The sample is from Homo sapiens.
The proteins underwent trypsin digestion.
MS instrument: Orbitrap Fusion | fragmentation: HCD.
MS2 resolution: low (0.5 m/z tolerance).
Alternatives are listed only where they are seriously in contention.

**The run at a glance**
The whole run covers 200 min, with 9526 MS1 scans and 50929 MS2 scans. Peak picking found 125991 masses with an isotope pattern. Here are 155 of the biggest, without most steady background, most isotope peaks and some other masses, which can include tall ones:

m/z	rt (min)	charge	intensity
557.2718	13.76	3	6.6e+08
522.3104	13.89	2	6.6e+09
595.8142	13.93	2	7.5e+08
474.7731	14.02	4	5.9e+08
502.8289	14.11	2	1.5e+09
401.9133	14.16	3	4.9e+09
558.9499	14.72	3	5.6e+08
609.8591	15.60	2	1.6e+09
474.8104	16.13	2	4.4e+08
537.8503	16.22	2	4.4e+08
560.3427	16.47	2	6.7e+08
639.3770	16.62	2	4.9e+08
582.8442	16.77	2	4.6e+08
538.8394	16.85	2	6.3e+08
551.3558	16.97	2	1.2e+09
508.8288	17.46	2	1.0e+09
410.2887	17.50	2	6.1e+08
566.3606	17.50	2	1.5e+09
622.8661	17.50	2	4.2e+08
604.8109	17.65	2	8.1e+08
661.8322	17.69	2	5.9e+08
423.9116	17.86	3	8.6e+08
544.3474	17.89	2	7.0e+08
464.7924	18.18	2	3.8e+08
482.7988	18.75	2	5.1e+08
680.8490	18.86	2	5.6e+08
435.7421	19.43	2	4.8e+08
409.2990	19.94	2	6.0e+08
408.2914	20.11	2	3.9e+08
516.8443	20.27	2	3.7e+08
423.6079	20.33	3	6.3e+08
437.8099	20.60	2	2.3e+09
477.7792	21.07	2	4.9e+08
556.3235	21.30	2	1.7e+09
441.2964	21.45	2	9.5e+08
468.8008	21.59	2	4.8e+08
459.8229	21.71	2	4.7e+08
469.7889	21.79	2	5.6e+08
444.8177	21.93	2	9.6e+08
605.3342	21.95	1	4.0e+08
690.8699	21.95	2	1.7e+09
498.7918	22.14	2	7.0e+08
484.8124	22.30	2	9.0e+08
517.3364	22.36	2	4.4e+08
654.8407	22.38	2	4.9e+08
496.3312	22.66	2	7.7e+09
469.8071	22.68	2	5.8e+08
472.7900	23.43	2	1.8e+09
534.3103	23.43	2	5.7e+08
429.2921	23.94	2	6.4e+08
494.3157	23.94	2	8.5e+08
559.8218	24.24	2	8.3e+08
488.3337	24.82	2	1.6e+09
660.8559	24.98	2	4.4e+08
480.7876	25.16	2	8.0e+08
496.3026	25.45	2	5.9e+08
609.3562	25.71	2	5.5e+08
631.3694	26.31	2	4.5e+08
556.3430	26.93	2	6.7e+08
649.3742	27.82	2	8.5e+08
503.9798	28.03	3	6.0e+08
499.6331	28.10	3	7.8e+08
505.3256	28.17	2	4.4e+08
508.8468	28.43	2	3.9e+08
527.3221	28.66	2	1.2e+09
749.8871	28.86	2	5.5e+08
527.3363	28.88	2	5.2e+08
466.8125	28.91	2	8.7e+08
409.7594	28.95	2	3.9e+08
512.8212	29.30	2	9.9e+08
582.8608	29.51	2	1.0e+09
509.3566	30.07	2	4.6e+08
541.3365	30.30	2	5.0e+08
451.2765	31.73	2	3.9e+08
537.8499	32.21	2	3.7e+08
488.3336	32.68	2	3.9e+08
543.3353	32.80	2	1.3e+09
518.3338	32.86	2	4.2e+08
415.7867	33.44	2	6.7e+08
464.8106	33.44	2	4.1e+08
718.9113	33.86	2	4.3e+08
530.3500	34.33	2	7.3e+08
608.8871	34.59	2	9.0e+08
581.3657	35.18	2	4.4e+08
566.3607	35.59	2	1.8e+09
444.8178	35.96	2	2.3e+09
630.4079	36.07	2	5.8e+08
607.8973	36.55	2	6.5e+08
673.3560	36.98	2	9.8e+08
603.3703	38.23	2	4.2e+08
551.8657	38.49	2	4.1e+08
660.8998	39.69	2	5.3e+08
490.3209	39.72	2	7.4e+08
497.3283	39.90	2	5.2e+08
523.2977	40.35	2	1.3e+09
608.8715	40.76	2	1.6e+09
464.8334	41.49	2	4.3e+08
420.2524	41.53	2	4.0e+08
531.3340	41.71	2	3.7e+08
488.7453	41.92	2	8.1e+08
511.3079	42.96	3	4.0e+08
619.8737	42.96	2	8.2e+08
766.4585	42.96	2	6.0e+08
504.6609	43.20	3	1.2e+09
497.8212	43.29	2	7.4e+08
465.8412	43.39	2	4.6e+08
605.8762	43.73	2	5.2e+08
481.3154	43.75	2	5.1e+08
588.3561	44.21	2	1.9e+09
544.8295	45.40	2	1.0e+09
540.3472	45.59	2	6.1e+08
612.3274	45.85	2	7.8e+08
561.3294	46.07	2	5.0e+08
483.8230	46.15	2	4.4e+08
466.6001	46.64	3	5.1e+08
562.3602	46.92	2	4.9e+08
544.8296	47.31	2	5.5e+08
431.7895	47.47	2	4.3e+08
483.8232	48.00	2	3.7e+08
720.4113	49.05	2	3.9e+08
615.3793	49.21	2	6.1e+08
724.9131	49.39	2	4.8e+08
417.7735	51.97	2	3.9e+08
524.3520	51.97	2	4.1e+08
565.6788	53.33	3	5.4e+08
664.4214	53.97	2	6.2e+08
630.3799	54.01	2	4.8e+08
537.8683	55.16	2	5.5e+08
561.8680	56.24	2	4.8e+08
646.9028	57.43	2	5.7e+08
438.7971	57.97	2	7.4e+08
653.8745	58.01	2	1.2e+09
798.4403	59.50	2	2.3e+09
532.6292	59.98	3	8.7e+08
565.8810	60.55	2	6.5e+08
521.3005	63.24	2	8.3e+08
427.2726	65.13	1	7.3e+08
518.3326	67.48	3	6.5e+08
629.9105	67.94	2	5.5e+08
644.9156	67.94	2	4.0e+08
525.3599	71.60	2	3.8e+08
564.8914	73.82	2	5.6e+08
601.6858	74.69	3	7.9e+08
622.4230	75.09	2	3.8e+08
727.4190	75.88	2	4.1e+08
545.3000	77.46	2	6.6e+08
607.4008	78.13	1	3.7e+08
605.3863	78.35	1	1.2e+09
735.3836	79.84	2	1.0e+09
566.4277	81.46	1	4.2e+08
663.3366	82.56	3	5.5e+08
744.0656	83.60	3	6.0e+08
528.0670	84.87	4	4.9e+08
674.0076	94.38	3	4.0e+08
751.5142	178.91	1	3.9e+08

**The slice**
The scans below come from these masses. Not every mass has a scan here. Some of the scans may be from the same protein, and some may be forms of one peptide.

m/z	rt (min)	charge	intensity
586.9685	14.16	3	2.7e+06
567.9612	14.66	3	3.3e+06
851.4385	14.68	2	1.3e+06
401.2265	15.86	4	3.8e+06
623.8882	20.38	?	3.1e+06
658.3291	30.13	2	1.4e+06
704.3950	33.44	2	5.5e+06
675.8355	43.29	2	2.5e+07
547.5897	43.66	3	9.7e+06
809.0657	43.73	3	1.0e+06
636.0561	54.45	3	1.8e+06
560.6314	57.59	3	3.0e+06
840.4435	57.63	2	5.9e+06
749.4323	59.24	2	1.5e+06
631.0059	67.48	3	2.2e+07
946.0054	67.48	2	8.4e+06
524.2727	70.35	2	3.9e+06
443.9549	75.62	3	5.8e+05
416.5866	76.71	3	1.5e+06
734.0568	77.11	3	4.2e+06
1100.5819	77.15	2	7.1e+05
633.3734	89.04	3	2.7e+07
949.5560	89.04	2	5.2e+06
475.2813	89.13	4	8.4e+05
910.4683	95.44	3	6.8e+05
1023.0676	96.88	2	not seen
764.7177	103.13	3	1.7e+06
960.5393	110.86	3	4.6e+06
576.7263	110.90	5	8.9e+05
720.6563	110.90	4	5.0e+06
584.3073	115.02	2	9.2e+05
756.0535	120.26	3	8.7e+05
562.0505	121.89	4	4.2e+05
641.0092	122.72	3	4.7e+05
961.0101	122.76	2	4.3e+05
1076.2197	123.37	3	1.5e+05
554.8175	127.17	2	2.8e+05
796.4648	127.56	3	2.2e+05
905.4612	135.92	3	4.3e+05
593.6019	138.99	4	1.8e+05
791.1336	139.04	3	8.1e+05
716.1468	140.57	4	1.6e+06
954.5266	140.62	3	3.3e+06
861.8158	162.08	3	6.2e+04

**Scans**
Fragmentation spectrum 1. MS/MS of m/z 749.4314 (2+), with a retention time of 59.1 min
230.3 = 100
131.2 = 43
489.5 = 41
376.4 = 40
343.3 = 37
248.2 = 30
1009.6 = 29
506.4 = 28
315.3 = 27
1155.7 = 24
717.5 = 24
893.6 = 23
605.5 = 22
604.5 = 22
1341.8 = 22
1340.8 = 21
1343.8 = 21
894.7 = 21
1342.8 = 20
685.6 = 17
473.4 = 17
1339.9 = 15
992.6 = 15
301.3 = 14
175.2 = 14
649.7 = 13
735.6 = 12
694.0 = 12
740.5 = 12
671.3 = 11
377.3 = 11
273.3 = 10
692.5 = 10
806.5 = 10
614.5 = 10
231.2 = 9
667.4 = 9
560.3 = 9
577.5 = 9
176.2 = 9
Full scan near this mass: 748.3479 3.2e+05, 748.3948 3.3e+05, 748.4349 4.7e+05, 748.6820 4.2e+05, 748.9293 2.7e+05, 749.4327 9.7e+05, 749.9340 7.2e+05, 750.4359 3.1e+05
ID: [+229.1629]-IYVSSDDIK[+229.1629]
Confidence: 99%
Runners-up: none close
Interpreted peaks: a1 (315.3), b1 (343.3), y1 (376.4), y1 M+1 (377.3), y2 (489.5), b2 (506.4), a3 (577.5), y3 (604.5), b3 (605.5), b4 (692.5), p-H2O^2 (740.5), y5 (806.5), y6 (893.6), y7 (992.6), b7 (1009.6), y8 (1155.7)

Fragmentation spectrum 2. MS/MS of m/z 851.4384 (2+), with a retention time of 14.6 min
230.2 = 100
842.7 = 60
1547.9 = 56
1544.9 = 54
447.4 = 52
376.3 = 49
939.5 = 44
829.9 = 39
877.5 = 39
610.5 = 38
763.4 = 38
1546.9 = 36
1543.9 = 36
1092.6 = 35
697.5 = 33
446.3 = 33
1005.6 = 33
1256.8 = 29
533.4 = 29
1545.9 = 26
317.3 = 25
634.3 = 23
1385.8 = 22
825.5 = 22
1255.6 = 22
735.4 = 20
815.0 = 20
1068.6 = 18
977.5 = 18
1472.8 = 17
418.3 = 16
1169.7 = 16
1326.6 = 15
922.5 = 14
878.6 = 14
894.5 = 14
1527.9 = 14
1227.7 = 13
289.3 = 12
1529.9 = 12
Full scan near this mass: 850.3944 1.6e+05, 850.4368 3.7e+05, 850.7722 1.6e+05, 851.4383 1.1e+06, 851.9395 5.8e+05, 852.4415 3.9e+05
ID: [+229.1629]-SESTENQSYAK[+229.1629]
Confidence: 99%
Runners-up: none close
Interpreted peaks: a1 (289.3), b1 (317.3), y1 (376.3), a2 (418.3), b2 (446.3), y2 (447.4), b3 (533.4), y3 (610.5), b4 (634.3), y4 (697.5), a5 (735.4), b5 (763.4), y5 (825.5), p-H2O^2 (842.7), b6 (877.5), b6 M+1 (878.6), y6-NH3 (922.5), y6 (939.5), a7 (977.5), b7 (1005.6), y7 (1068.6), b8 (1092.6), y8 (1169.7), a9 (1227.7), b9 (1255.6), y9 (1256.8), b10 (1326.6), y10 (1385.8)

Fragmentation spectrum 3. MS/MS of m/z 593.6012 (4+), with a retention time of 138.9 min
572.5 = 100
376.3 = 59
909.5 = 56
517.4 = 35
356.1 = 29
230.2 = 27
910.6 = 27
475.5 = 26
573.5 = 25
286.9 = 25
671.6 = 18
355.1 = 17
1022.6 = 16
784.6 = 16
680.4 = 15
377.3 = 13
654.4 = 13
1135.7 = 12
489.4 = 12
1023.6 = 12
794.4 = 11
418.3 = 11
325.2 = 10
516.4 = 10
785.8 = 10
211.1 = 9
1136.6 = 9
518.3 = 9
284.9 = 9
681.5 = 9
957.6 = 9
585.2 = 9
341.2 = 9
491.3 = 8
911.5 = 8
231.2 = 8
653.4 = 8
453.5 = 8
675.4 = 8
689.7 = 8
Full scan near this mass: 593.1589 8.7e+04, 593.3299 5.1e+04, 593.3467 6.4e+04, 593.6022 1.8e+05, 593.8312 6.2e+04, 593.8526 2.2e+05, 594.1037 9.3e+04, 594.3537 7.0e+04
ID: [+229.1629]-GMVYNDLLQNPLLVPVK[+229.1629]
Confidence: 99%
Runners-up: none close
Interpreted peaks: y3^2 (286.9), y1 (376.3), y1 M+1 (377.3), b2 (418.3), y2 (475.5), a3 (489.4), b3 (517.4), b3 M+1 (518.3), y3 (572.5), y3 M+1 (573.5), y4-H2O (653.4), y4-NH3 (654.4), y4 (671.6), y10^2 (675.4), b4 (680.4), b10^2 (689.7), y5 (784.6), b5 or b12^2 (794.4), b6 (909.5), b6 M+1 (910.6), b7 (1022.6), b7 M+1 (1023.6), b8 (1135.7), b8 M+1 (1136.6)

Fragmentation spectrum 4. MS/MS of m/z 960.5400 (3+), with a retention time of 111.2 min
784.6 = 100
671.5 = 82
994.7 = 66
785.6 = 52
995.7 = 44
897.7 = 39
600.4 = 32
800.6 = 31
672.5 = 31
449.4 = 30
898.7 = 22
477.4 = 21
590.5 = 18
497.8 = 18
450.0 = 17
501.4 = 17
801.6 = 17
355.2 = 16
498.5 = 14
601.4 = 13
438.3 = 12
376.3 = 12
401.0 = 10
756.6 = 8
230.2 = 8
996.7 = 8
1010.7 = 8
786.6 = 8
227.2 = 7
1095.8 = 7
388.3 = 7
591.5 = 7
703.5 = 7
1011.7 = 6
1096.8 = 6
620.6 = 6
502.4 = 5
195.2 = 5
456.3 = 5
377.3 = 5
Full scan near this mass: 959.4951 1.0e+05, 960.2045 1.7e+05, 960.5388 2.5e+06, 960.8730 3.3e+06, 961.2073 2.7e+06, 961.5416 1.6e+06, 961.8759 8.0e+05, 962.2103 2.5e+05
ID: [+229.1629]-ASLVALPEQTASEEETPPPLLTK[+229.1629]
Confidence: 99%
Runners-up: none close
Interpreted peaks: y1 (376.3), b2 (388.3), y5^2 (401.0), y6^2 (449.4), y2 (477.4), y7^2 (497.8), b3 (501.4), b3 M+1 (502.4), y3 (590.5), y3 M+1 (591.5), b4 (600.4), b4 M+1 (601.4), b10^2 (620.6), b5 (671.5), b5 M+1 (672.5), y4 (703.5), a6 (756.6), b6 (784.6), y5 (800.6), y5 M+1 (801.6), y6 (897.7), y6 M+1 (898.7), y7 (994.7), y7 M+1 (995.7), b8 (1010.7), b8 M+1 (1011.7), y8 (1095.8), y8 M+1 (1096.8)

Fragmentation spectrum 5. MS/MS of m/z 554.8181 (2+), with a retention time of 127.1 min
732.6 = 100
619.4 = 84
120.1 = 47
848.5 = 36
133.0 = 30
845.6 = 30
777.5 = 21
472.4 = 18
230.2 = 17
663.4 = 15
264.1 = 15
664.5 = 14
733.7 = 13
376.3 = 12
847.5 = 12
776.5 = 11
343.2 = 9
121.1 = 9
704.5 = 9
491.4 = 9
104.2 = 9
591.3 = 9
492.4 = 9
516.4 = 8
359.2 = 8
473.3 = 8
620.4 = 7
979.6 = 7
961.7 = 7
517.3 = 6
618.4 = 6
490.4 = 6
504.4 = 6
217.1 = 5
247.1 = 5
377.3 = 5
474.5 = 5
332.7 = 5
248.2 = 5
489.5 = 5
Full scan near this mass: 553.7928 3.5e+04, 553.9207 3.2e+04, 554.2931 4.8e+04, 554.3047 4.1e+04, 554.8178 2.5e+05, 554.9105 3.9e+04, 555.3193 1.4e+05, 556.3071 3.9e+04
ID: [+229.1629]-ELFLIMN
Confidence: 99%
Runners-up: none close
Interpreted peaks: imm M (104.2), imm F (120.1), y1 (133.0), y2-NH3 (247.1), y2 (264.1), b1 (359.2), b2 (472.4), y4 (490.4), a3 (591.3), b3 (619.4), a4 (704.5), b4 (732.6), b4 M+1 (733.7), b5 (845.6)

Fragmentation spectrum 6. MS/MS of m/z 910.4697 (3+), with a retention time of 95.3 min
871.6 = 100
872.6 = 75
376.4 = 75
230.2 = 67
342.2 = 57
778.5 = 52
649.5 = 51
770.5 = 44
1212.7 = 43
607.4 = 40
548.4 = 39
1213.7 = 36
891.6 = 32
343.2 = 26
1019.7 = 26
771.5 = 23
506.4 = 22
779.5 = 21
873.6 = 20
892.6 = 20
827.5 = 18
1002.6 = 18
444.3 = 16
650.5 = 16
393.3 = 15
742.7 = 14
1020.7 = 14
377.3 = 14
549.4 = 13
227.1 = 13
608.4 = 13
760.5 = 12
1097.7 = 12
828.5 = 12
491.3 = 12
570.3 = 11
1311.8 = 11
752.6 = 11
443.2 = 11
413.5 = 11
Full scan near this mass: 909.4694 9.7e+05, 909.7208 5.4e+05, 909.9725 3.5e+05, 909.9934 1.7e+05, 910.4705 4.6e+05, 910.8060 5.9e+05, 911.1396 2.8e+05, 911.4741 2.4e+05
ID: [+229.1629]-YLTYTPEDVEGNVQLETGDK[+229.1629]
Confidence: 99%
Runners-up: none close
Interpreted peaks: y1 (376.4), y1 M+1 (377.3), b1 (393.3), y2 (491.3), b2 (506.4), y3 (548.4), y3 M+1 (549.4), b3 (607.4), b3 M+1 (608.4), y4 (649.5), y4 M+1 (650.5), b4-H2O (752.6), y5-H2O (760.5), b4 (770.5), b4 M+1 (771.5), y5 (778.5), y5 M+1 (779.5), b5 (871.6), y6 (891.6), y6 M+1 (892.6), y7-NH3 (1002.6), y7 (1019.7), y7 M+1 (1020.7), b7 (1097.7), b8 (1212.7), b8 M+1 (1213.7), b9 (1311.8)

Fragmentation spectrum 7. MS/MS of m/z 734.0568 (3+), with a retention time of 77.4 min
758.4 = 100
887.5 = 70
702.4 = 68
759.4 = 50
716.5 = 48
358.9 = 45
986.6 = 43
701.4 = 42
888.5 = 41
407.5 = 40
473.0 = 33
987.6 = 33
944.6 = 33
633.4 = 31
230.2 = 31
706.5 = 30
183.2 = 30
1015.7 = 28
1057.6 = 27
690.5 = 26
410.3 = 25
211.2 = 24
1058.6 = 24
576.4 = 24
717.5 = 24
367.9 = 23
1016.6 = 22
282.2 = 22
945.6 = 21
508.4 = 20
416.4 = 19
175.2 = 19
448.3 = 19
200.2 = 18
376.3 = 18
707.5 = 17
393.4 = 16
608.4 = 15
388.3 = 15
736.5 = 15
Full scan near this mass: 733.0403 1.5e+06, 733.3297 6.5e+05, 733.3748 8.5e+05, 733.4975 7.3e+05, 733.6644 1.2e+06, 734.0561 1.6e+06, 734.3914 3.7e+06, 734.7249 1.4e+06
ID: [+229.1629]-AFQGTPLAQAVEGPSENVR
Confidence: 99%
Runners-up: none close
Interpreted peaks: y1 (175.2), b5^2 (367.9), y3 (388.3), b6^2 (416.4), b2 (448.3), b7^2 (473.0), b8^2 (508.4), b3 (576.4), b4 (633.4), y6 (701.4), a5 (706.5), b5-H2O (716.5), y7 (758.4), y7 M+1 (759.4), y8 (887.5), y8 M+1 (888.5), b7 (944.6), b7 M+1 (945.6), y9 (986.6), y9 M+1 (987.6), b8 (1015.7), b8 M+1 (1016.6), y10 (1057.6)

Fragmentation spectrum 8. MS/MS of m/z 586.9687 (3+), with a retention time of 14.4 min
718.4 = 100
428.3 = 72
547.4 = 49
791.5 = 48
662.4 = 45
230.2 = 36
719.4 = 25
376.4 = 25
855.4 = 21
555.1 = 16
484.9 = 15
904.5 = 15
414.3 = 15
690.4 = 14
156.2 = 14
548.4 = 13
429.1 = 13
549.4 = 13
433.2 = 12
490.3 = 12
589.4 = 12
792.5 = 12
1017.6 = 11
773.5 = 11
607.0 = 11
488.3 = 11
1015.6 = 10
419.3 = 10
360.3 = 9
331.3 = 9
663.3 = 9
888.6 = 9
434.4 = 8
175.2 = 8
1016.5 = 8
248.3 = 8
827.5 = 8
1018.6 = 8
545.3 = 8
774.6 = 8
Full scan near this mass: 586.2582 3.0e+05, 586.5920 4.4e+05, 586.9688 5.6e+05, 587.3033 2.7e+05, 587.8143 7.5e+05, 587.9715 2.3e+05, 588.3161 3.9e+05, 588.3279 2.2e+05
ID: [+229.1629]-EETEHLEN[+0.9840]GNK[+229.1629]
Confidence: 98%
Runners-up: none close
Interpreted peaks: a1 (331.3), y1 (376.4), b5^2 (428.3), b6^2 (484.9), b2 (488.3), y2 (490.3), y3 (547.4), y3 M+1 (548.4), b3 (589.4), b8^2 (607.0), y4 (662.4), y4 M+1 (663.3), a4 (690.4), b4 (718.4), b4 M+1 (719.4), y5-H2O (773.5), y5 (791.5), y5 M+1 (792.5), b5 (855.4), y6 (904.5)

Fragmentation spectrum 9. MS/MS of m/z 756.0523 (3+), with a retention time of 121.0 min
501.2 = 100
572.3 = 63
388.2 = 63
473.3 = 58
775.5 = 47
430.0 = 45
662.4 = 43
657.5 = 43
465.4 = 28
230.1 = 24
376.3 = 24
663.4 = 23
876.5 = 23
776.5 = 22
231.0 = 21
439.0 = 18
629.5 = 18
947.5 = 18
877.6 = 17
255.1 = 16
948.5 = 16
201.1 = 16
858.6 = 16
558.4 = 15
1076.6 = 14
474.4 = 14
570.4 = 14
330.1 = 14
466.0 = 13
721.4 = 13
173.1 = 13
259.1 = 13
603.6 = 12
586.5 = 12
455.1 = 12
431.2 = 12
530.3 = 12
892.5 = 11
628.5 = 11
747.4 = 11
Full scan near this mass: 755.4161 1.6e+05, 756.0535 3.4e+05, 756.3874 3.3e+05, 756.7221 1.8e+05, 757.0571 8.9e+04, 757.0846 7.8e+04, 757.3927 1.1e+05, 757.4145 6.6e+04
ID: [+229.1629]-DGPYITAEEAVAVYTTTVH
Confidence: 90%
Runners-up: none close
Interpreted peaks: y2 (255.1), b6^2 (439.0), y5 (558.4), b9^2 (603.6), b4 (662.4), b4 M+1 (663.4), y6 (721.4), b5 (775.5), b5 M+1 (776.5), b6-H2O (858.6), b6 (876.5), b7 (947.5), b8 (1076.6)

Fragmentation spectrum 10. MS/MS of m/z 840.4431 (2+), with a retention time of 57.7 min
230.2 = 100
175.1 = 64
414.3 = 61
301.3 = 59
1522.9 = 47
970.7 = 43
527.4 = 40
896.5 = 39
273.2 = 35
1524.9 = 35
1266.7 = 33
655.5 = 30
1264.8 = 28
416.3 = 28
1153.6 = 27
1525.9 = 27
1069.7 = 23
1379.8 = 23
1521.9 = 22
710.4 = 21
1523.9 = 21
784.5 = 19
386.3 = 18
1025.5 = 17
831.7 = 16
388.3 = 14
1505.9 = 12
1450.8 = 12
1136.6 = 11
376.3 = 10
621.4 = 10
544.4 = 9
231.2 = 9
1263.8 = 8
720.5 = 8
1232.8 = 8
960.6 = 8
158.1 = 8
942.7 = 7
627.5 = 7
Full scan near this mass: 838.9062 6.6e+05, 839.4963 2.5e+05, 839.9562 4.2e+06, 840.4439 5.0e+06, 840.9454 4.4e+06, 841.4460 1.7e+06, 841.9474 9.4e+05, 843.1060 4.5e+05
ID: [+229.1629]-ALLQEGEVYSADR
Confidence: 99%
Runners-up: none close
Interpreted peaks: y1-NH3 (158.1), y1 (175.1), a1 (273.2), b1 (301.3), a2 (386.3), b2 (414.3), b3 (527.4), a4 (627.5), b4 (655.5), y6 (710.4), b5 (784.5), p-H2O^2 (831.7), y8 (896.5), a7 (942.7), b7 (970.7), y9 (1025.5), b8 (1069.7), y10-NH3 (1136.6), y10 (1153.6), b9 (1232.8), y11 (1266.7), y12 (1379.8), b12 (1505.9)

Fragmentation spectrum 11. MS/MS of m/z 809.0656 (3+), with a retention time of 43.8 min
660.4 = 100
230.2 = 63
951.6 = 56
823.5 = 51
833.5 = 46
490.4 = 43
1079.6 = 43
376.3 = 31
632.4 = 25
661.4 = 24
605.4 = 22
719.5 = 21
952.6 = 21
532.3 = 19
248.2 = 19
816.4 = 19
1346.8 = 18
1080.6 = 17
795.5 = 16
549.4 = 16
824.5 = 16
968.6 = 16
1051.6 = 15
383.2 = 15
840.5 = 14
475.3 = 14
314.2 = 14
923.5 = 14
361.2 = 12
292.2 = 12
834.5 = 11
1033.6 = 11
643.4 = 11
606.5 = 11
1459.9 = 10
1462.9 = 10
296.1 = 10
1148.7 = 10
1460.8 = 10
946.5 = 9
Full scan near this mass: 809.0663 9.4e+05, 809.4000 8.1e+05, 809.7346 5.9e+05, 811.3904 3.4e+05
ID: [+229.1629]-MNGQYQQPTDSLNNDNK[+229.1629]
Confidence: 99%
Runners-up: none close
Interpreted peaks: b1 (361.2), y1 (376.3), b2 (475.3), y2 (490.4), b3 (532.3), y3 (605.4), y3 M+1 (606.5), a4 (632.4), b4-NH3 (643.4), b4 (660.4), b4 M+1 (661.4), y4 (719.5), a5 (795.5), y5-NH3 (816.4), b5 (823.5), b5 M+1 (824.5), y5 (833.5), y5 M+1 (834.5), a6 (923.5), y6 (946.5), b6 (951.6), b6 M+1 (952.6), b15^2 (968.6), y7 (1033.6), a7 (1051.6), b7 (1079.6), b7 M+1 (1080.6), y8 (1148.7), y10 (1346.8)

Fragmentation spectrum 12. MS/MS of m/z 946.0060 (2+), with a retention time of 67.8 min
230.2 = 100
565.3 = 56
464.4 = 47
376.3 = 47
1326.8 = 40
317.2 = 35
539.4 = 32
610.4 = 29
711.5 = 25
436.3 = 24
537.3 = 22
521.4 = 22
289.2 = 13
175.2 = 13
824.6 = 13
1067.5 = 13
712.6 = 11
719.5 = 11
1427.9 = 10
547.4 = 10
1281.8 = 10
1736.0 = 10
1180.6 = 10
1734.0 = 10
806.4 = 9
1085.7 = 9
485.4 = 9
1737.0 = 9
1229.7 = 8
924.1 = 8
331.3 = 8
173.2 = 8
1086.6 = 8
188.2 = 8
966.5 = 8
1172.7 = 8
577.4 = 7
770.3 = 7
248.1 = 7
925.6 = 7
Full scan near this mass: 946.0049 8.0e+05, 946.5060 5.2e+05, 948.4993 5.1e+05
ID: [+229.1629]-SFTPGSC[+57.0215]TLTAYK[+229.1629]
Confidence: 99%
Runners-up: none close
Interpreted peaks: a1 (289.2), b1 (317.2), y1 (376.3), a2 (436.3), b2 (464.4), y2-H2O (521.4), a3 (537.3), y2 (539.4), b3-H2O (547.4), b3 (565.3), y3 (610.4), y4 (711.5), y4 M+1 (712.6), b5 (719.5), b6 (806.4), y5 (824.6), y6 (925.6), b7 (966.5), b8 (1067.5), y7 (1085.7), y7 M+1 (1086.6), y8 (1172.7), b9 (1180.6), y9 (1229.7), b10 (1281.8), y10 (1326.8), y11 (1427.9)

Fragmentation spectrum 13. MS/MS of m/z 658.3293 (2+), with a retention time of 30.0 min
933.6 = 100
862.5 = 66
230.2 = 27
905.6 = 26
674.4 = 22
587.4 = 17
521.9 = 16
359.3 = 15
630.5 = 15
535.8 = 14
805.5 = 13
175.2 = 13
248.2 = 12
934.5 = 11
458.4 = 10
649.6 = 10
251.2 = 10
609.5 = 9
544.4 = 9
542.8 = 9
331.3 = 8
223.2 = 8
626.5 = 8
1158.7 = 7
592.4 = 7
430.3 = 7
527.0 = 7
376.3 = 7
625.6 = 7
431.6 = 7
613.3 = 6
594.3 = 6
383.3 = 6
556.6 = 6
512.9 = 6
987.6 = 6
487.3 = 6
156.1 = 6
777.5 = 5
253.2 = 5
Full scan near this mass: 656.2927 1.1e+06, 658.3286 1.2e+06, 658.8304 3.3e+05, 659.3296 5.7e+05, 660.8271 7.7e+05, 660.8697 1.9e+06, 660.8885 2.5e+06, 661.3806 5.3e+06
ID: [+229.1629]-EVESMGAHLN
Confidence: 99%
Runners-up: none close
Interpreted peaks: a1 (331.3), b1 (359.3), y3 (383.3), a2 (430.3), b2 (458.4), b8^2 (535.8), b3 (587.4), b9^2 (592.4), p-H2O^2 (649.6), b4 (674.4), a5 (777.5), b5 (805.5), b6 (862.5), a7 (905.6), b7 (933.6), b7 M+1 (934.5)

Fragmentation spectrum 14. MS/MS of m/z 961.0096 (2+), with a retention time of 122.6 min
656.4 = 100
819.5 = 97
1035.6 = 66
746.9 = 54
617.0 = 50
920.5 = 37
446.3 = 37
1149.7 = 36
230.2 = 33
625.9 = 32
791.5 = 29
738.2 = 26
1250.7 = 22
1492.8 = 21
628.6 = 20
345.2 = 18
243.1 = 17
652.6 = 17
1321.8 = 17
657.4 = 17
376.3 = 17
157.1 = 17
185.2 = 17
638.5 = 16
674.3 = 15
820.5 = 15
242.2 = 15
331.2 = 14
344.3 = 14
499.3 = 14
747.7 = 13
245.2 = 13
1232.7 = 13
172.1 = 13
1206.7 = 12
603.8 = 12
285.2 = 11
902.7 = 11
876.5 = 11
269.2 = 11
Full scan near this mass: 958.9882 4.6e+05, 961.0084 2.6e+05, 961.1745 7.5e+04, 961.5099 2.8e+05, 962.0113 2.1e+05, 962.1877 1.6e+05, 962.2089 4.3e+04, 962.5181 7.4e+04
ID: [+229.1629]-DTPLYTDNTANGIALL
Confidence: 99%
Runners-up: none close
Interpreted peaks: y2 (245.2), b1 (345.2), b2 (446.3), a4 (628.6), b4-H2O (638.5), b4 (656.4), b4 M+1 (657.4), a5 (791.5), b5 (819.5), b5 M+1 (820.5), b6-H2O (902.7), b6 (920.5), b7 (1035.6), b8 (1149.7), b9-H2O (1232.7), b9 (1250.7), b10 (1321.8), b12 (1492.8)

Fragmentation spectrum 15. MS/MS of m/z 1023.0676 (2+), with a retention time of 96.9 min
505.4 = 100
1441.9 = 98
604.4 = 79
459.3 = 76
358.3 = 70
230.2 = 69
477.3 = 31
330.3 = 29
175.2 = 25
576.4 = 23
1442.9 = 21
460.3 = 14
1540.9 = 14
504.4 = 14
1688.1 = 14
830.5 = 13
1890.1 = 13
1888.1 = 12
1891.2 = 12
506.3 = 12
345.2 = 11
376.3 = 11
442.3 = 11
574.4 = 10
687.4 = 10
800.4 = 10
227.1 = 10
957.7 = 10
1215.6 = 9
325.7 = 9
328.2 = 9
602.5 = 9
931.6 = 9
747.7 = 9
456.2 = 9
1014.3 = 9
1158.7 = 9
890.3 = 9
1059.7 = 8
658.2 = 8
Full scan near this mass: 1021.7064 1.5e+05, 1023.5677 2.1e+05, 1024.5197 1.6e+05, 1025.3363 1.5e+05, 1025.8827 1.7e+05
ID: [+229.1629]-QFVPETQVSLLDNGLR
Confidence: 99%
Runners-up: none close
Interpreted peaks: y1 (175.2), y3-NH3 (328.2), a1 (330.3), y3 (345.2), b1 (358.3), y4-NH3 (442.3), y4 (459.3), y4 M+1 (460.3), a2 (477.3), b2 (505.4), b2 M+1 (506.3), y5 (574.4), a3 (576.4), b3 (604.4), y6 (687.4), y7 (800.4), b5 (830.5), b6 (931.6), p-H2O^2 (1014.3), b7 (1059.7), b8 (1158.7), y11 (1215.6), y13 (1441.9), y13 M+1 (1442.9), y14 (1540.9), y15 (1688.1)

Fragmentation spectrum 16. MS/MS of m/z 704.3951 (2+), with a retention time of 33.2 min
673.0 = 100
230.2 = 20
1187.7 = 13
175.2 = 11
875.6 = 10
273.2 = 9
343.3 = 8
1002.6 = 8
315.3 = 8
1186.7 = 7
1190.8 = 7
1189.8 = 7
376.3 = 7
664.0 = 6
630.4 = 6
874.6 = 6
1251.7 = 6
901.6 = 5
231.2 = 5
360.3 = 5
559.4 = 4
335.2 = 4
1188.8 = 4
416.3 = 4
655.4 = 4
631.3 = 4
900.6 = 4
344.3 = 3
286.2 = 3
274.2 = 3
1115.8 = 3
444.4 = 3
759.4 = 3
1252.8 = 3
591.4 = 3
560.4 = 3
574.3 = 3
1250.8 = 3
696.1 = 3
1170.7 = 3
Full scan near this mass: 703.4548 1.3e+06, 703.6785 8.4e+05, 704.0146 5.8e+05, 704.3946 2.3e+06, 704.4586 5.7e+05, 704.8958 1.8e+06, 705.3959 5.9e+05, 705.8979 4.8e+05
ID: [+229.1629]-LTM[+15.9949]QVSSLQR
Confidence: 65%
Runners-up: none close
Interpreted peaks: y1 (175.2), y2-NH3 (286.2), a1 (315.3), b1 (343.3), b2 (444.4), b3 (591.4)

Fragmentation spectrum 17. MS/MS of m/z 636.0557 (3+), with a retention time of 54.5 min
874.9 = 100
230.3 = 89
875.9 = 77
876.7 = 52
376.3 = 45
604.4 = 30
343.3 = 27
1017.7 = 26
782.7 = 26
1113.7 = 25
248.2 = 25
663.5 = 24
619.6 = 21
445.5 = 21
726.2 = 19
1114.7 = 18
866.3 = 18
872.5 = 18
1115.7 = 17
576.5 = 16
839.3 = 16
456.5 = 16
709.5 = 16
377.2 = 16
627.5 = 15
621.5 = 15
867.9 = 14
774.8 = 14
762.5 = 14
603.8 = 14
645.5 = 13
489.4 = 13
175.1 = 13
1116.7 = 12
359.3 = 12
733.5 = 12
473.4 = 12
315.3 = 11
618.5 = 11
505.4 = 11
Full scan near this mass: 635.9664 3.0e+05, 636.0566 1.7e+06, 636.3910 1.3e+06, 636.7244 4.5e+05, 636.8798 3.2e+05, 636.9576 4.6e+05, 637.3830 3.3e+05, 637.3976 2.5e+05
ID: [+229.1629]-LLYNRPGTVSSLK[+229.1629]
Confidence: 99%
Runners-up: none close
Interpreted peaks: a1 (315.3), b1 (343.3), y1 (376.3), y1 M+1 (377.2), b5^2 (445.5), b2 (456.5), y2 (489.4), y3 (576.5), b3 (619.6), y4-H2O (645.5), y4 (663.5), b11^2 (709.5), y11^2 (726.2), b4 (733.5), y5 (762.5), y12^2 (782.7), b5-NH3 (872.5), y8 (1017.7)

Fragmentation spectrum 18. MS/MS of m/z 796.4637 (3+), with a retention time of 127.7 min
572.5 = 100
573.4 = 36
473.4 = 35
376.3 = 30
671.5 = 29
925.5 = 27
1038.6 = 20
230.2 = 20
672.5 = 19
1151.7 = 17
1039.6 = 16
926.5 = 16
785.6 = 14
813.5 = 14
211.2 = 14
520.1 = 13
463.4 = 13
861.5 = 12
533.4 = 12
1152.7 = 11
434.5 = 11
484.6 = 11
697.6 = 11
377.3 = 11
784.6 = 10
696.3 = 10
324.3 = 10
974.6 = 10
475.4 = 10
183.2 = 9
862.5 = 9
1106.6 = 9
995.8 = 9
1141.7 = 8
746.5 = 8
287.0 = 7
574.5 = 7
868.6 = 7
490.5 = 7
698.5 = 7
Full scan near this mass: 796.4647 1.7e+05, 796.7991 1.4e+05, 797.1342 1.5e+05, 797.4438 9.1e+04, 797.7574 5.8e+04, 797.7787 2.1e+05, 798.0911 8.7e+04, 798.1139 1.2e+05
Against scan 3, the neutral mass is about 15.99 Da heavier. Recurring here: that scan's y1, y2, y3, y3^2, y4 and y5. Moved by the same mass: scan 3's b3 to 533.4, b4 to 696.3, b6 to 925.5, b7 to 1038.6, b8 to 1151.7.
ID: [+229.1629]-GM[+15.9949]VYNDLLQNPLLVPVK[+229.1629]
Confidence: 99%
Runners-up: none close
Interpreted peaks: y3^2 (287.0), y1 (376.3), y1 M+1 (377.3), b6^2 (463.4), y2 (475.4), b7^2 (520.1), b3 (533.4), y3 (572.5), y3 M+1 (573.4), y4 (671.5), b4 (696.3), b10^2 (697.6), y5 (784.6), b6 (925.5), b6 M+1 (926.5), b7 (1038.6), b7 M+1 (1039.6), b8 (1151.7), b8 M+1 (1152.7)

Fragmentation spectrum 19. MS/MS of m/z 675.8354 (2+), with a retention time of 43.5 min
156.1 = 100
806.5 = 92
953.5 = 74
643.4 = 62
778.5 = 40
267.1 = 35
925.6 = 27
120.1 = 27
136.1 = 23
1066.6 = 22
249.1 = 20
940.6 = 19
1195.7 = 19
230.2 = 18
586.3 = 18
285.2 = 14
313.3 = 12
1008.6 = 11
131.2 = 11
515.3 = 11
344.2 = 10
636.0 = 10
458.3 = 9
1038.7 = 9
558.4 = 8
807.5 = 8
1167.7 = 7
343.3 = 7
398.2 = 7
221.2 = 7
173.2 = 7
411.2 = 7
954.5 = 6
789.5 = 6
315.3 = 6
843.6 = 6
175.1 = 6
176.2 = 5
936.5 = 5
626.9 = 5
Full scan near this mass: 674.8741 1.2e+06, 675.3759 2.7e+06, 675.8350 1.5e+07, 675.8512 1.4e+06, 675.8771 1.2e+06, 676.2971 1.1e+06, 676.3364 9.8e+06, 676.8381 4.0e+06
ID: [+229.1629]-NNGAGYFLEH
Confidence: 99%
Runners-up: none close
Interpreted peaks: imm F (120.1), imm Y (136.1), y1 (156.1), y2-H2O (267.1), y2 (285.2), b1 (344.2), y3 (398.2), b2 (458.3), b3 (515.3), a4 (558.4), b4 (586.3), b5 (643.4), a6 (778.5), b6-NH3 (789.5), b6 (806.5), b6 M+1 (807.5), a7 (925.6), b7-NH3 (936.5), b7 (953.5), b7 M+1 (954.5), a8 (1038.7), b8 (1066.6), a9 (1167.7), b9 (1195.7)

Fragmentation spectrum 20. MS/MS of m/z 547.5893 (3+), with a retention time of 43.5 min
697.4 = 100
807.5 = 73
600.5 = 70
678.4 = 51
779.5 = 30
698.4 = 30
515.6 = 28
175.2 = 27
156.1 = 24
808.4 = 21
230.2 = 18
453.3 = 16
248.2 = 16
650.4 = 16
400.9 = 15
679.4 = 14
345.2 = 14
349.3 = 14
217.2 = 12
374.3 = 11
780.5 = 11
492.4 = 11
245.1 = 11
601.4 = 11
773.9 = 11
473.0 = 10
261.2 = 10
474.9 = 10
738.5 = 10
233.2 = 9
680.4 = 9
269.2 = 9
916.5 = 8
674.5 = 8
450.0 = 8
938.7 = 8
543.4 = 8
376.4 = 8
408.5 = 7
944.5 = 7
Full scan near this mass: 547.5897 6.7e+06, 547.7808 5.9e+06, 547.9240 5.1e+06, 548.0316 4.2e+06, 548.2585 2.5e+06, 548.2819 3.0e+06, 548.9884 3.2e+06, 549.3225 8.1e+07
ID: [+229.1629]-DFGEEHPFYDR
Confidence: 99%
Runners-up: none close
Interpreted peaks: y1 (175.2), b1 (345.2), y5^2 (349.3), y3 (453.3), b6^2 (473.0), b2 (492.4), y4 (600.5), y4 M+1 (601.4), a4 (650.4), b4 (678.4), b4 M+1 (679.4), y5 (697.4), y5 M+1 (698.4), b5 (807.5), b5 M+1 (808.4), b6 (944.5)

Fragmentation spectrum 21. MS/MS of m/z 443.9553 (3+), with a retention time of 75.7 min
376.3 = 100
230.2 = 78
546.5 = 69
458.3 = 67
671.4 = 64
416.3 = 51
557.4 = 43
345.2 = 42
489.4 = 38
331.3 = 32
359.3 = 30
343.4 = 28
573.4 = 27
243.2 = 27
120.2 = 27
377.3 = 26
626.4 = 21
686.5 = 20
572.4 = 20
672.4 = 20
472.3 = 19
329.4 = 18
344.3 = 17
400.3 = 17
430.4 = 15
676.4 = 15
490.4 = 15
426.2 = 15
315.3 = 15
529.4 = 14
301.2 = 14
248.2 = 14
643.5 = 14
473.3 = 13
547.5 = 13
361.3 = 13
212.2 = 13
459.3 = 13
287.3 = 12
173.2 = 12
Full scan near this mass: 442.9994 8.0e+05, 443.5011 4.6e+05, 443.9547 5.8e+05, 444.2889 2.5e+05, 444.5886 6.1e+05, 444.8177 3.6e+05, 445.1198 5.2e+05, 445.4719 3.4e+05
ID: [+229.1629]-DLVNIGLK[+229.1629]
Confidence: 99%
Runners-up: none close
Interpreted peaks: b1 (345.2), y1-NH3 (359.3), y1 (376.3), y1 M+1 (377.3), a2 (430.4), b2 (458.3), b2 M+1 (459.3), y2 (489.4), y2 M+1 (490.4), a3 or y3-NH3 (529.4), y3 (546.5), y3 M+1 (547.5), b3 (557.4), b4 (671.4), b4 M+1 (672.4)

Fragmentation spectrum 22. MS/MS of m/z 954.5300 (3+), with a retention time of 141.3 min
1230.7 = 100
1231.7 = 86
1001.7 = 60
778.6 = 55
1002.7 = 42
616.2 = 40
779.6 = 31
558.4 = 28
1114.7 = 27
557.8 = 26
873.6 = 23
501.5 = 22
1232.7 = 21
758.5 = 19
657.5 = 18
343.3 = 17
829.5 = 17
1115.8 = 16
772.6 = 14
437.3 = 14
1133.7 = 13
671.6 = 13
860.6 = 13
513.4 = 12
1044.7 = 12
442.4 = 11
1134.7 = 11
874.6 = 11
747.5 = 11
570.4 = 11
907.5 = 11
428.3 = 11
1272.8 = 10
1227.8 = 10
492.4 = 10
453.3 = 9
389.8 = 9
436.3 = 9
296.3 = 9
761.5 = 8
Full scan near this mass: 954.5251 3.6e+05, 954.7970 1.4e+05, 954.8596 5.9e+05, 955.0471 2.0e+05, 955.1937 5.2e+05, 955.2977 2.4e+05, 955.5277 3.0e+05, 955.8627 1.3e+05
ID: [+229.1629]-LVAGSTDQLLSAFVPPEEPPLQPAR
Confidence: 99%
Runners-up: none close
Interpreted peaks: y3 or b1 (343.3), y7^2 (389.8), b7^2 (437.3), b2 (442.4), y4-H2O (453.3), b8^2 (501.5), b3 (513.4), b4 (570.4), y11^2 (616.2), b5 (657.5), b6 (758.5), y7-NH3 (761.5), y7 (778.6), y7 M+1 (779.6), b7 (873.6), y8 (907.5), b8 (1001.7), b8 M+1 (1002.7), b9 (1114.7), b9 M+1 (1115.8), y10 (1133.7), y10 M+1 (1134.7), b10 (1227.8), y11 (1230.7), y11 M+1 (1231.7)

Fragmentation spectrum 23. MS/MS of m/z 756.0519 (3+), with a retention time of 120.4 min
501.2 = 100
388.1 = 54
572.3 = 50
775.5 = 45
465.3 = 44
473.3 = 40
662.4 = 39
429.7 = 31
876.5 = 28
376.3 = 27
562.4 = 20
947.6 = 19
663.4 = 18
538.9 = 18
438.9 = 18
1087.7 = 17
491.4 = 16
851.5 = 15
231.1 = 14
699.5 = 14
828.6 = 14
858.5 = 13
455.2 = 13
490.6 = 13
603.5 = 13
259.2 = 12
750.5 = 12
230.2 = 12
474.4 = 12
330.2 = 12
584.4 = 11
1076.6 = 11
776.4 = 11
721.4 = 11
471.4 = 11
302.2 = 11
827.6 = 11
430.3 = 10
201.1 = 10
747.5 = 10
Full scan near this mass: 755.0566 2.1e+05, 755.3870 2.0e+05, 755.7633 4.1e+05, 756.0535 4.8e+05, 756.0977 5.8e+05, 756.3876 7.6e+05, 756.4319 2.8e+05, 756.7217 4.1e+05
The same precursor as scan 9. Shared peaks include that scan's b4, b5, b6, b7, b8, b9^2 and y6.
ID: [+229.1629]-DGPYITAEEAVAVYTTTVH
Confidence: 90%
Runners-up: none close
Interpreted peaks: a3 (471.4), b9^2 (603.5), b4 (662.4), b4 M+1 (663.4), y6 (721.4), a5 (747.5), b5 (775.5), b5 M+1 (776.4), b6-H2O (858.5), b6 (876.5), b7 (947.6), b8 (1076.6)

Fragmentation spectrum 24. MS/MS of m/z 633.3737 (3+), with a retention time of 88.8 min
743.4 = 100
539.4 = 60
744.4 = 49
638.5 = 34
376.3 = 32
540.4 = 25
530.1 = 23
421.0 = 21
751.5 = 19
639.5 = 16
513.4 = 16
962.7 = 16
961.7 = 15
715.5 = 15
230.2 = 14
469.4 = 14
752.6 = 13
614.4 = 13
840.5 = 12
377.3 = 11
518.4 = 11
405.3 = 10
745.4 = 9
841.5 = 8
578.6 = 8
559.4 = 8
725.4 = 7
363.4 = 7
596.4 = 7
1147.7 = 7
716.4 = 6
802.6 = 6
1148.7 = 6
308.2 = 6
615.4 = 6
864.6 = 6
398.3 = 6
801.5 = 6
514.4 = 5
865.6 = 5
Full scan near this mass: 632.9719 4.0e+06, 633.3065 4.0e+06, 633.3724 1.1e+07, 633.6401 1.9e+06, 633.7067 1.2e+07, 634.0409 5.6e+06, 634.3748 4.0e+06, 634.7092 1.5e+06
ID: [+229.1629]-PADTEPPPLLVYK[+229.1629]
Confidence: 99%
Runners-up: none close
Interpreted peaks: y1 (376.3), y1 M+1 (377.3), b2 (398.3), b6^2 (421.0), b7^2 (469.4), b3 (513.4), b3 M+1 (514.4), y7^2 (530.1), y2 (539.4), y2 M+1 (540.4), y8^2 (578.6), b4-H2O (596.4), b4 (614.4), b4 M+1 (615.4), y3 (638.5), y3 M+1 (639.5), a5 (715.5), b5-H2O (725.4), b5 (743.4), b5 M+1 (744.4), y4 (751.5), b6 (840.5), b6 M+1 (841.5), y5 (864.6), y6 (961.7), b9 (1147.7)

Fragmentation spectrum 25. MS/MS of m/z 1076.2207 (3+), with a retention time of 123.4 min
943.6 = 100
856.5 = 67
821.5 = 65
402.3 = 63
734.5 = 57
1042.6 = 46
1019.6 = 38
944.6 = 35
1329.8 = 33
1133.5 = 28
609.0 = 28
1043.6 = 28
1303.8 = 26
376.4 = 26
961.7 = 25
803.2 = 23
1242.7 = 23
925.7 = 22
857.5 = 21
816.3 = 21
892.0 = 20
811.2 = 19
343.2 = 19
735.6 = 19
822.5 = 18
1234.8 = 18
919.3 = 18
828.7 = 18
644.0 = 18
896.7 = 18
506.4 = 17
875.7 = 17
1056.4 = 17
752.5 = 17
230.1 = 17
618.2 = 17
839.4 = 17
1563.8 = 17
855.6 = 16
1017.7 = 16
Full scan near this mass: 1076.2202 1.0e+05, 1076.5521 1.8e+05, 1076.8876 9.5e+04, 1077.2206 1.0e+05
ID: [+229.1629]-IYIDSPTNTSISAASFSSLVSPQGGDGVAR
Confidence: 99%
Runners-up: none close
Interpreted peaks: b1 (343.2), y4 (402.3), b2 (506.4), b4 (734.5), b4 M+1 (735.6), b5 (821.5), b5 M+1 (822.5), y9-NH3 (839.4), y9 (856.5), y9 M+1 (857.5), y10 (943.6), y10 M+1 (944.6), b7 (1019.6), y11 (1042.6), y11 M+1 (1043.6), b8 or b20-H2O^2 (1133.5), b22^2 or b9 (1234.8), y13 (1242.7), b10-H2O (1303.8), y14 (1329.8), y16 (1563.8)

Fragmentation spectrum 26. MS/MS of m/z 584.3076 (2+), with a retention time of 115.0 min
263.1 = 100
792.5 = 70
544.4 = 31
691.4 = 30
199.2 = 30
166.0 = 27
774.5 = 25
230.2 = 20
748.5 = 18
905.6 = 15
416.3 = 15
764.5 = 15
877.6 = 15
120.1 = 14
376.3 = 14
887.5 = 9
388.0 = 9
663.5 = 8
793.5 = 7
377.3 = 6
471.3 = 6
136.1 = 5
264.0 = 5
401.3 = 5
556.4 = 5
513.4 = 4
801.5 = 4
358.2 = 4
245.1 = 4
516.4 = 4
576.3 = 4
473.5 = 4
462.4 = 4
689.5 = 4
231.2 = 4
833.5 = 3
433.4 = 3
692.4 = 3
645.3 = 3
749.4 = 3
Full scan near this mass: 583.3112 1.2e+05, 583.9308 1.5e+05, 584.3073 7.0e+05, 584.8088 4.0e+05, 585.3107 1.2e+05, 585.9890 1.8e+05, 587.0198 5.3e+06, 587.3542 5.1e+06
ID: [+229.1629]-WQFTLPM[+15.9949]
Confidence: 99%
Runners-up: none close
Interpreted peaks: imm F (120.1), y1 (166.0), y2-H2O (245.1), y2 (263.1), y3-H2O (358.2), y3 (376.3), b1 (416.3), a2 (516.4), b2 (544.4), a3 (663.5), b3 (691.4), b3 M+1 (692.4), a4 (764.5), b4-H2O (774.5), b4 (792.5), b4 M+1 (793.5), a5 (877.6), b5-H2O (887.5), b5 (905.6)

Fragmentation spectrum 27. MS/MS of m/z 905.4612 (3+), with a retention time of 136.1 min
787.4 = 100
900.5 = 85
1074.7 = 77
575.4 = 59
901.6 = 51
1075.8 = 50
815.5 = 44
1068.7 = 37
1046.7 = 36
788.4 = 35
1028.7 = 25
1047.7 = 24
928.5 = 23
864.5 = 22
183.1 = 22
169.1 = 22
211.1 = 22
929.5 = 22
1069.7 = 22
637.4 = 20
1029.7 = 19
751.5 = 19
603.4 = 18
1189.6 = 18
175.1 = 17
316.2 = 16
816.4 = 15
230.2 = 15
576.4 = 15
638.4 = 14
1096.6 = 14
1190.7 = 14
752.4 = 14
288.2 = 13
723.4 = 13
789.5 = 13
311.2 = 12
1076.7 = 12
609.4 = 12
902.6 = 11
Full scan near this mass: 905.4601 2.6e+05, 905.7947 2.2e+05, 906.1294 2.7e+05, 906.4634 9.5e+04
ID: [+229.1629]-TEDPDLPAFYFDPLINPIS[+27.9949]HR
Confidence: 80%
Runners-up: none close
Interpreted peaks: y1 (175.1), b3^2 (288.2), b3 (575.4), b3 M+1 (576.4), y5 (637.4), y6 (751.5), b5 (787.4), b5 M+1 (788.4), y7 (864.5), b6 (900.5), b6 M+1 (901.6), b8 (1068.7), b8 M+1 (1069.7), y9 (1074.7), y9 M+1 (1075.8), y10 (1189.6), y10 M+1 (1190.7)

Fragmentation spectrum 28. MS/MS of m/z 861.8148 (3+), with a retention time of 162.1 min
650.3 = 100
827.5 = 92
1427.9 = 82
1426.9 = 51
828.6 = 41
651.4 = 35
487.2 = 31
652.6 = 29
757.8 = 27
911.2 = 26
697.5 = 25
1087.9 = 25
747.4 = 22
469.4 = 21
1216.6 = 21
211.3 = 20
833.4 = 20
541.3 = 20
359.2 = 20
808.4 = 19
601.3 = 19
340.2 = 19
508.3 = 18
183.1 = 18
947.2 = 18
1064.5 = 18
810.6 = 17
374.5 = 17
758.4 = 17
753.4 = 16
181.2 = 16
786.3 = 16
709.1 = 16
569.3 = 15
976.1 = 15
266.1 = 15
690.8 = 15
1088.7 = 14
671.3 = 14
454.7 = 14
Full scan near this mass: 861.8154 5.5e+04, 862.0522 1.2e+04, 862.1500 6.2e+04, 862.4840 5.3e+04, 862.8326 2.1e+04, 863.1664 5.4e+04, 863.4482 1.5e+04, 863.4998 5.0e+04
ID: [+229.1629]-DYAAPIPTVPLEFLPEEIALR
Confidence: 90%
Runners-up: none close
Interpreted peaks: y3 (359.2), b2 (508.3), y5 (601.3), b4 (650.3), b4 M+1 (651.4), b5 (747.4), y7 (827.5), y7 M+1 (828.6), y10 (1216.6), y12 (1426.9)

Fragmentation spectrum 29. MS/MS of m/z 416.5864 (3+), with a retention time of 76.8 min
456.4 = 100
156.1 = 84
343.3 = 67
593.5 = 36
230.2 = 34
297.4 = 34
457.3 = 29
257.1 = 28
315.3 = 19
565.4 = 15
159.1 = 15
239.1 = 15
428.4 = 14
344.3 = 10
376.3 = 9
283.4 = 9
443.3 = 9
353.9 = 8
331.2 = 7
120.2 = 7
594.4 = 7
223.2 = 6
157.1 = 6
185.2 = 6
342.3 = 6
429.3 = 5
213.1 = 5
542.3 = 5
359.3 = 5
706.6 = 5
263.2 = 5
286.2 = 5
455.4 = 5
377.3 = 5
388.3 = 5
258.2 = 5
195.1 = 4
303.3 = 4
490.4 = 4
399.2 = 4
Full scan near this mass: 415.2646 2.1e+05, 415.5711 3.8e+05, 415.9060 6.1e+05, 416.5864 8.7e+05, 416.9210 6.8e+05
ID: [+229.1629]-LLHLVWTH
Confidence: 99%
Runners-up: none close
Interpreted peaks: y1 (156.1), imm W (159.1), y2-H2O (239.1), y2 (257.1), b3^2 (297.4), a1 (315.3), b1 (343.3), b4^2 (353.9), a2 (428.4), y3 (443.3), b2 (456.4), b2 M+1 (457.3), y4 (542.3), a3 (565.4), b3 (593.5), b3 M+1 (594.4), b4 (706.6)

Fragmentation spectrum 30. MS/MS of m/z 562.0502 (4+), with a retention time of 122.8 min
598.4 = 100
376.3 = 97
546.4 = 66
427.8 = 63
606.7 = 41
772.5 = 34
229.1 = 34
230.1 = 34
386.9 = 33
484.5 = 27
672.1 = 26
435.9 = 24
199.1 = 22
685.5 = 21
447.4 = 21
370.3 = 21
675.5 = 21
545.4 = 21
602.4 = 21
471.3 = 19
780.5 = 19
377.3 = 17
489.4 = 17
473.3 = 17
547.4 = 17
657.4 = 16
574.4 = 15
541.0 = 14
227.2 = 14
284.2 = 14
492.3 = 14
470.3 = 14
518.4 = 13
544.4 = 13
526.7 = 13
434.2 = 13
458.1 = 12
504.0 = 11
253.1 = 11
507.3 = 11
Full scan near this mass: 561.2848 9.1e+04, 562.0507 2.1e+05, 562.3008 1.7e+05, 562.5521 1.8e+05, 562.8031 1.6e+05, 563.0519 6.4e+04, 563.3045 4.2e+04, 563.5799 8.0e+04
ID: [+229.1629]-AAVMHDILDM[+15.9949]MPEGIK[+229.1629]
Confidence: 80%
Runners-up: [+229.1629]-AAVMHDILDMM[+15.9949]PEGIK[+229.1629], 15%
Interpreted peaks for the first candidate: b5^2 (370.3), y1 (376.3), y1 M+1 (377.3), y5^2 (386.9), b6^2 (427.8), b3 (471.3), b7^2 (484.5), y2 (489.4), b8^2 (541.0), y3 (546.4), y3 M+1 (547.4), a4 or y8-H2O^2 (574.4), b9^2 (598.4), b4 (602.4), y4-H2O (657.4), b10^2 (672.1), y4 (675.5), y5 (772.5)

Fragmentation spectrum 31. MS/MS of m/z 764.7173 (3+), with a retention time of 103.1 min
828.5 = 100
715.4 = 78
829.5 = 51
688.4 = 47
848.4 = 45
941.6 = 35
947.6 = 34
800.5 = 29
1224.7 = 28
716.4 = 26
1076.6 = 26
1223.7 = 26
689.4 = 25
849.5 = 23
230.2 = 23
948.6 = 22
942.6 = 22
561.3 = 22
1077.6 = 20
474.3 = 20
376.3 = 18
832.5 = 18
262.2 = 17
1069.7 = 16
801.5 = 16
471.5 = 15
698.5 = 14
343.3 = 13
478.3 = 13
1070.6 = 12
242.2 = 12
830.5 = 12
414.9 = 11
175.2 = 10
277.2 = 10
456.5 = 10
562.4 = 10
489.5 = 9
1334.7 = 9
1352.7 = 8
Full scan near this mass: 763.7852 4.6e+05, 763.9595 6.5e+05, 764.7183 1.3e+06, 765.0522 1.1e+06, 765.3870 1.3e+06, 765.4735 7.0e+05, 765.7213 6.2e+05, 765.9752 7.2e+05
ID: [+229.1629]-EDSPGLLQFEVC[+57.0215]PLSESR
Confidence: 99%
Runners-up: none close
Interpreted peaks: y1 (175.2), y2 (262.2), b6^2 (414.9), b7^2 (471.5), b2 (474.3), y4 (478.3), b3 (561.3), b3 M+1 (562.4), y6 (688.4), y6 M+1 (689.4), b5 (715.4), b5 M+1 (716.4), a6 (800.5), b6 (828.5), b6 M+1 (829.5), y7 (848.4), y7 M+1 (849.5), b7 (941.6), b7 M+1 (942.6), y8 (947.6), y8 M+1 (948.6), b8 (1069.7), b8 M+1 (1070.6), y9 (1076.6), y9 M+1 (1077.6), y10 (1223.7), y11-NH3 (1334.7)

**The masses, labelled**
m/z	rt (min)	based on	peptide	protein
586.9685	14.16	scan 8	[+229.1629]-EETEHLEN[+0.9840]GNK[+229.1629]	ERBIN
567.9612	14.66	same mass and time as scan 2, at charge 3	[+229.1629]-SESTENQSYAK[+229.1629]	ERBIN
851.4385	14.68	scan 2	[+229.1629]-SESTENQSYAK[+229.1629]	ERBIN
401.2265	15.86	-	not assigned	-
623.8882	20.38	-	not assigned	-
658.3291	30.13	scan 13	[+229.1629]-EVESMGAHLN	UQCRC1
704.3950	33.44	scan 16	[+229.1629]-LTM[+15.9949]QVSSLQR (uncertain)	DEK, if the peptide is right
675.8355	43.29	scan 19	[+229.1629]-NNGAGYFLEH	UQCRC1
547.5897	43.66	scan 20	[+229.1629]-DFGEEHPFYDR	UTP25
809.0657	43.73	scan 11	[+229.1629]-MNGQYQQPTDSLNNDNK[+229.1629]	USP22
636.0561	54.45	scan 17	[+229.1629]-LLYNRPGTVSSLK[+229.1629]	DEK
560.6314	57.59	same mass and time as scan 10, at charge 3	[+229.1629]-ALLQEGEVYSADR	PRPF8
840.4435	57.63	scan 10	[+229.1629]-ALLQEGEVYSADR	PRPF8
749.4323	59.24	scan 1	[+229.1629]-IYVSSDDIK[+229.1629]	PRPF8
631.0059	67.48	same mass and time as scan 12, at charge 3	[+229.1629]-SFTPGSC[+57.0215]TLTAYK[+229.1629]	PRPF8
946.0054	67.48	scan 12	[+229.1629]-SFTPGSC[+57.0215]TLTAYK[+229.1629]	PRPF8
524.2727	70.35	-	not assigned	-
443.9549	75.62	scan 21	[+229.1629]-DLVNIGLK[+229.1629]	TMEM43
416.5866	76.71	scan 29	[+229.1629]-LLHLVWTH	USP22
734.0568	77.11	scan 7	[+229.1629]-AFQGTPLAQAVEGPSENVR	UQCRC1
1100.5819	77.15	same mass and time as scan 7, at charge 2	[+229.1629]-AFQGTPLAQAVEGPSENVR	UQCRC1
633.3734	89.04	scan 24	[+229.1629]-PADTEPPPLLVYK[+229.1629]	PRPF8
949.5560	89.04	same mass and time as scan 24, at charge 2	[+229.1629]-PADTEPPPLLVYK[+229.1629]	PRPF8
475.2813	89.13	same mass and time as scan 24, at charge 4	[+229.1629]-PADTEPPPLLVYK[+229.1629]	PRPF8
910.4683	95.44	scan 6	[+229.1629]-YLTYTPEDVEGNVQLETGDK[+229.1629]	CSDE1
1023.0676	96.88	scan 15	[+229.1629]-QFVPETQVSLLDNGLR	UQCRC1
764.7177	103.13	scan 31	[+229.1629]-EDSPGLLQFEVC[+57.0215]PLSESR	MED1
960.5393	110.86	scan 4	[+229.1629]-ASLVALPEQTASEEETPPPLLTK[+229.1629]	ACIN1
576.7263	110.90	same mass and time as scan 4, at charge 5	[+229.1629]-ASLVALPEQTASEEETPPPLLTK[+229.1629]	ACIN1
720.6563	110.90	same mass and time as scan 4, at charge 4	[+229.1629]-ASLVALPEQTASEEETPPPLLTK[+229.1629]	ACIN1
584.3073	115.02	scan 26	[+229.1629]-WQFTLPM[+15.9949]	PRPF8
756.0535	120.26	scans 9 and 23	[+229.1629]-DGPYITAEEAVAVYTTTVH	PRPF8
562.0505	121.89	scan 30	[+229.1629]-AAVMHDILDM[+15.9949]MPEGIK[+229.1629] (site uncertain)	PRPF8
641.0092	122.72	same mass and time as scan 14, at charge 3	[+229.1629]-DTPLYTDNTANGIALL	PRPF8
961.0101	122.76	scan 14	[+229.1629]-DTPLYTDNTANGIALL	PRPF8
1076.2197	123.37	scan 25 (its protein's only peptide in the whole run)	[+229.1629]-IYIDSPTNTSISAASFSSLVSPQGGDGVAR	SMPD3 (rests on one peptide)
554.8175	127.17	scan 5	[+229.1629]-ELFLIMN	UTP25
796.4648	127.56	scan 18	[+229.1629]-GM[+15.9949]VYNDLLQNPLLVPVK[+229.1629]	BOP1
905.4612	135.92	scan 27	[+229.1629]-TEDPDLPAFYFDPLINPIS[+27.9949]HR (uncertain)	PRPF8, if the peptide is right
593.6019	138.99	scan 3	[+229.1629]-GMVYNDLLQNPLLVPVK[+229.1629]	BOP1
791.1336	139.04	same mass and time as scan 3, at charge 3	[+229.1629]-GMVYNDLLQNPLLVPVK[+229.1629]	BOP1
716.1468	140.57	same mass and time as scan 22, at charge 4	[+229.1629]-LVAGSTDQLLSAFVPPEEPPLQPAR	BOP1
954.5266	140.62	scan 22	[+229.1629]-LVAGSTDQLLSAFVPPEEPPLQPAR	BOP1
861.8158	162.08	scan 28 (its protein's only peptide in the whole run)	[+229.1629]-DYAAPIPTVPLEFLPEEIALR	RAD54L2 (rests on one peptide)

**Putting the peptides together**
- Scans 1, 9, 10, 12, 14, 23, 24, 26 and 30: 8 peptides of Pre-mRNA-processing-splicing factor 8 (PRPF8, Q6P2Q9). These scans cover residues 228-234, 390-405, 687-702, 797-815, 942-954, 2090-2098, 2217-2229 and 2318-2330 of its 2335 residues. Scan 27 may belong here too.
- Scans 2 and 8: 2 peptides of Erbin (ERBIN, Q96RT1). These scans cover residues 802-812 and 1013-1023 of its 1412 residues.
- Scans 3, 18 and 22: 2 peptides of Ribosome biogenesis protein BOP1 (BOP1, Q14137). These scans cover residues 490-514 and 692-708 of its 746 residues.
- Scans 5 and 20: 2 peptides of U3 small nucleolar RNA-associated protein 25 homolog (UTP25, Q68CQ4). These scans cover residues 26-36 and 281-287 of its 756 residues.
- Scans 7, 13, 15 and 19: 4 peptides of Cytochrome b-c1 complex subunit 1, mitochondrial (UQCRC1, P31930). These scans cover residues 43-58, 86-95, 112-121 and 191-209 of its 480 residues.
- Scans 11 and 29: 2 peptides of Ubiquitin carboxyl-terminal hydrolase 22 (USP22, Q9UPT9). These scans cover residues 244-251 and 446-462 of its 525 residues.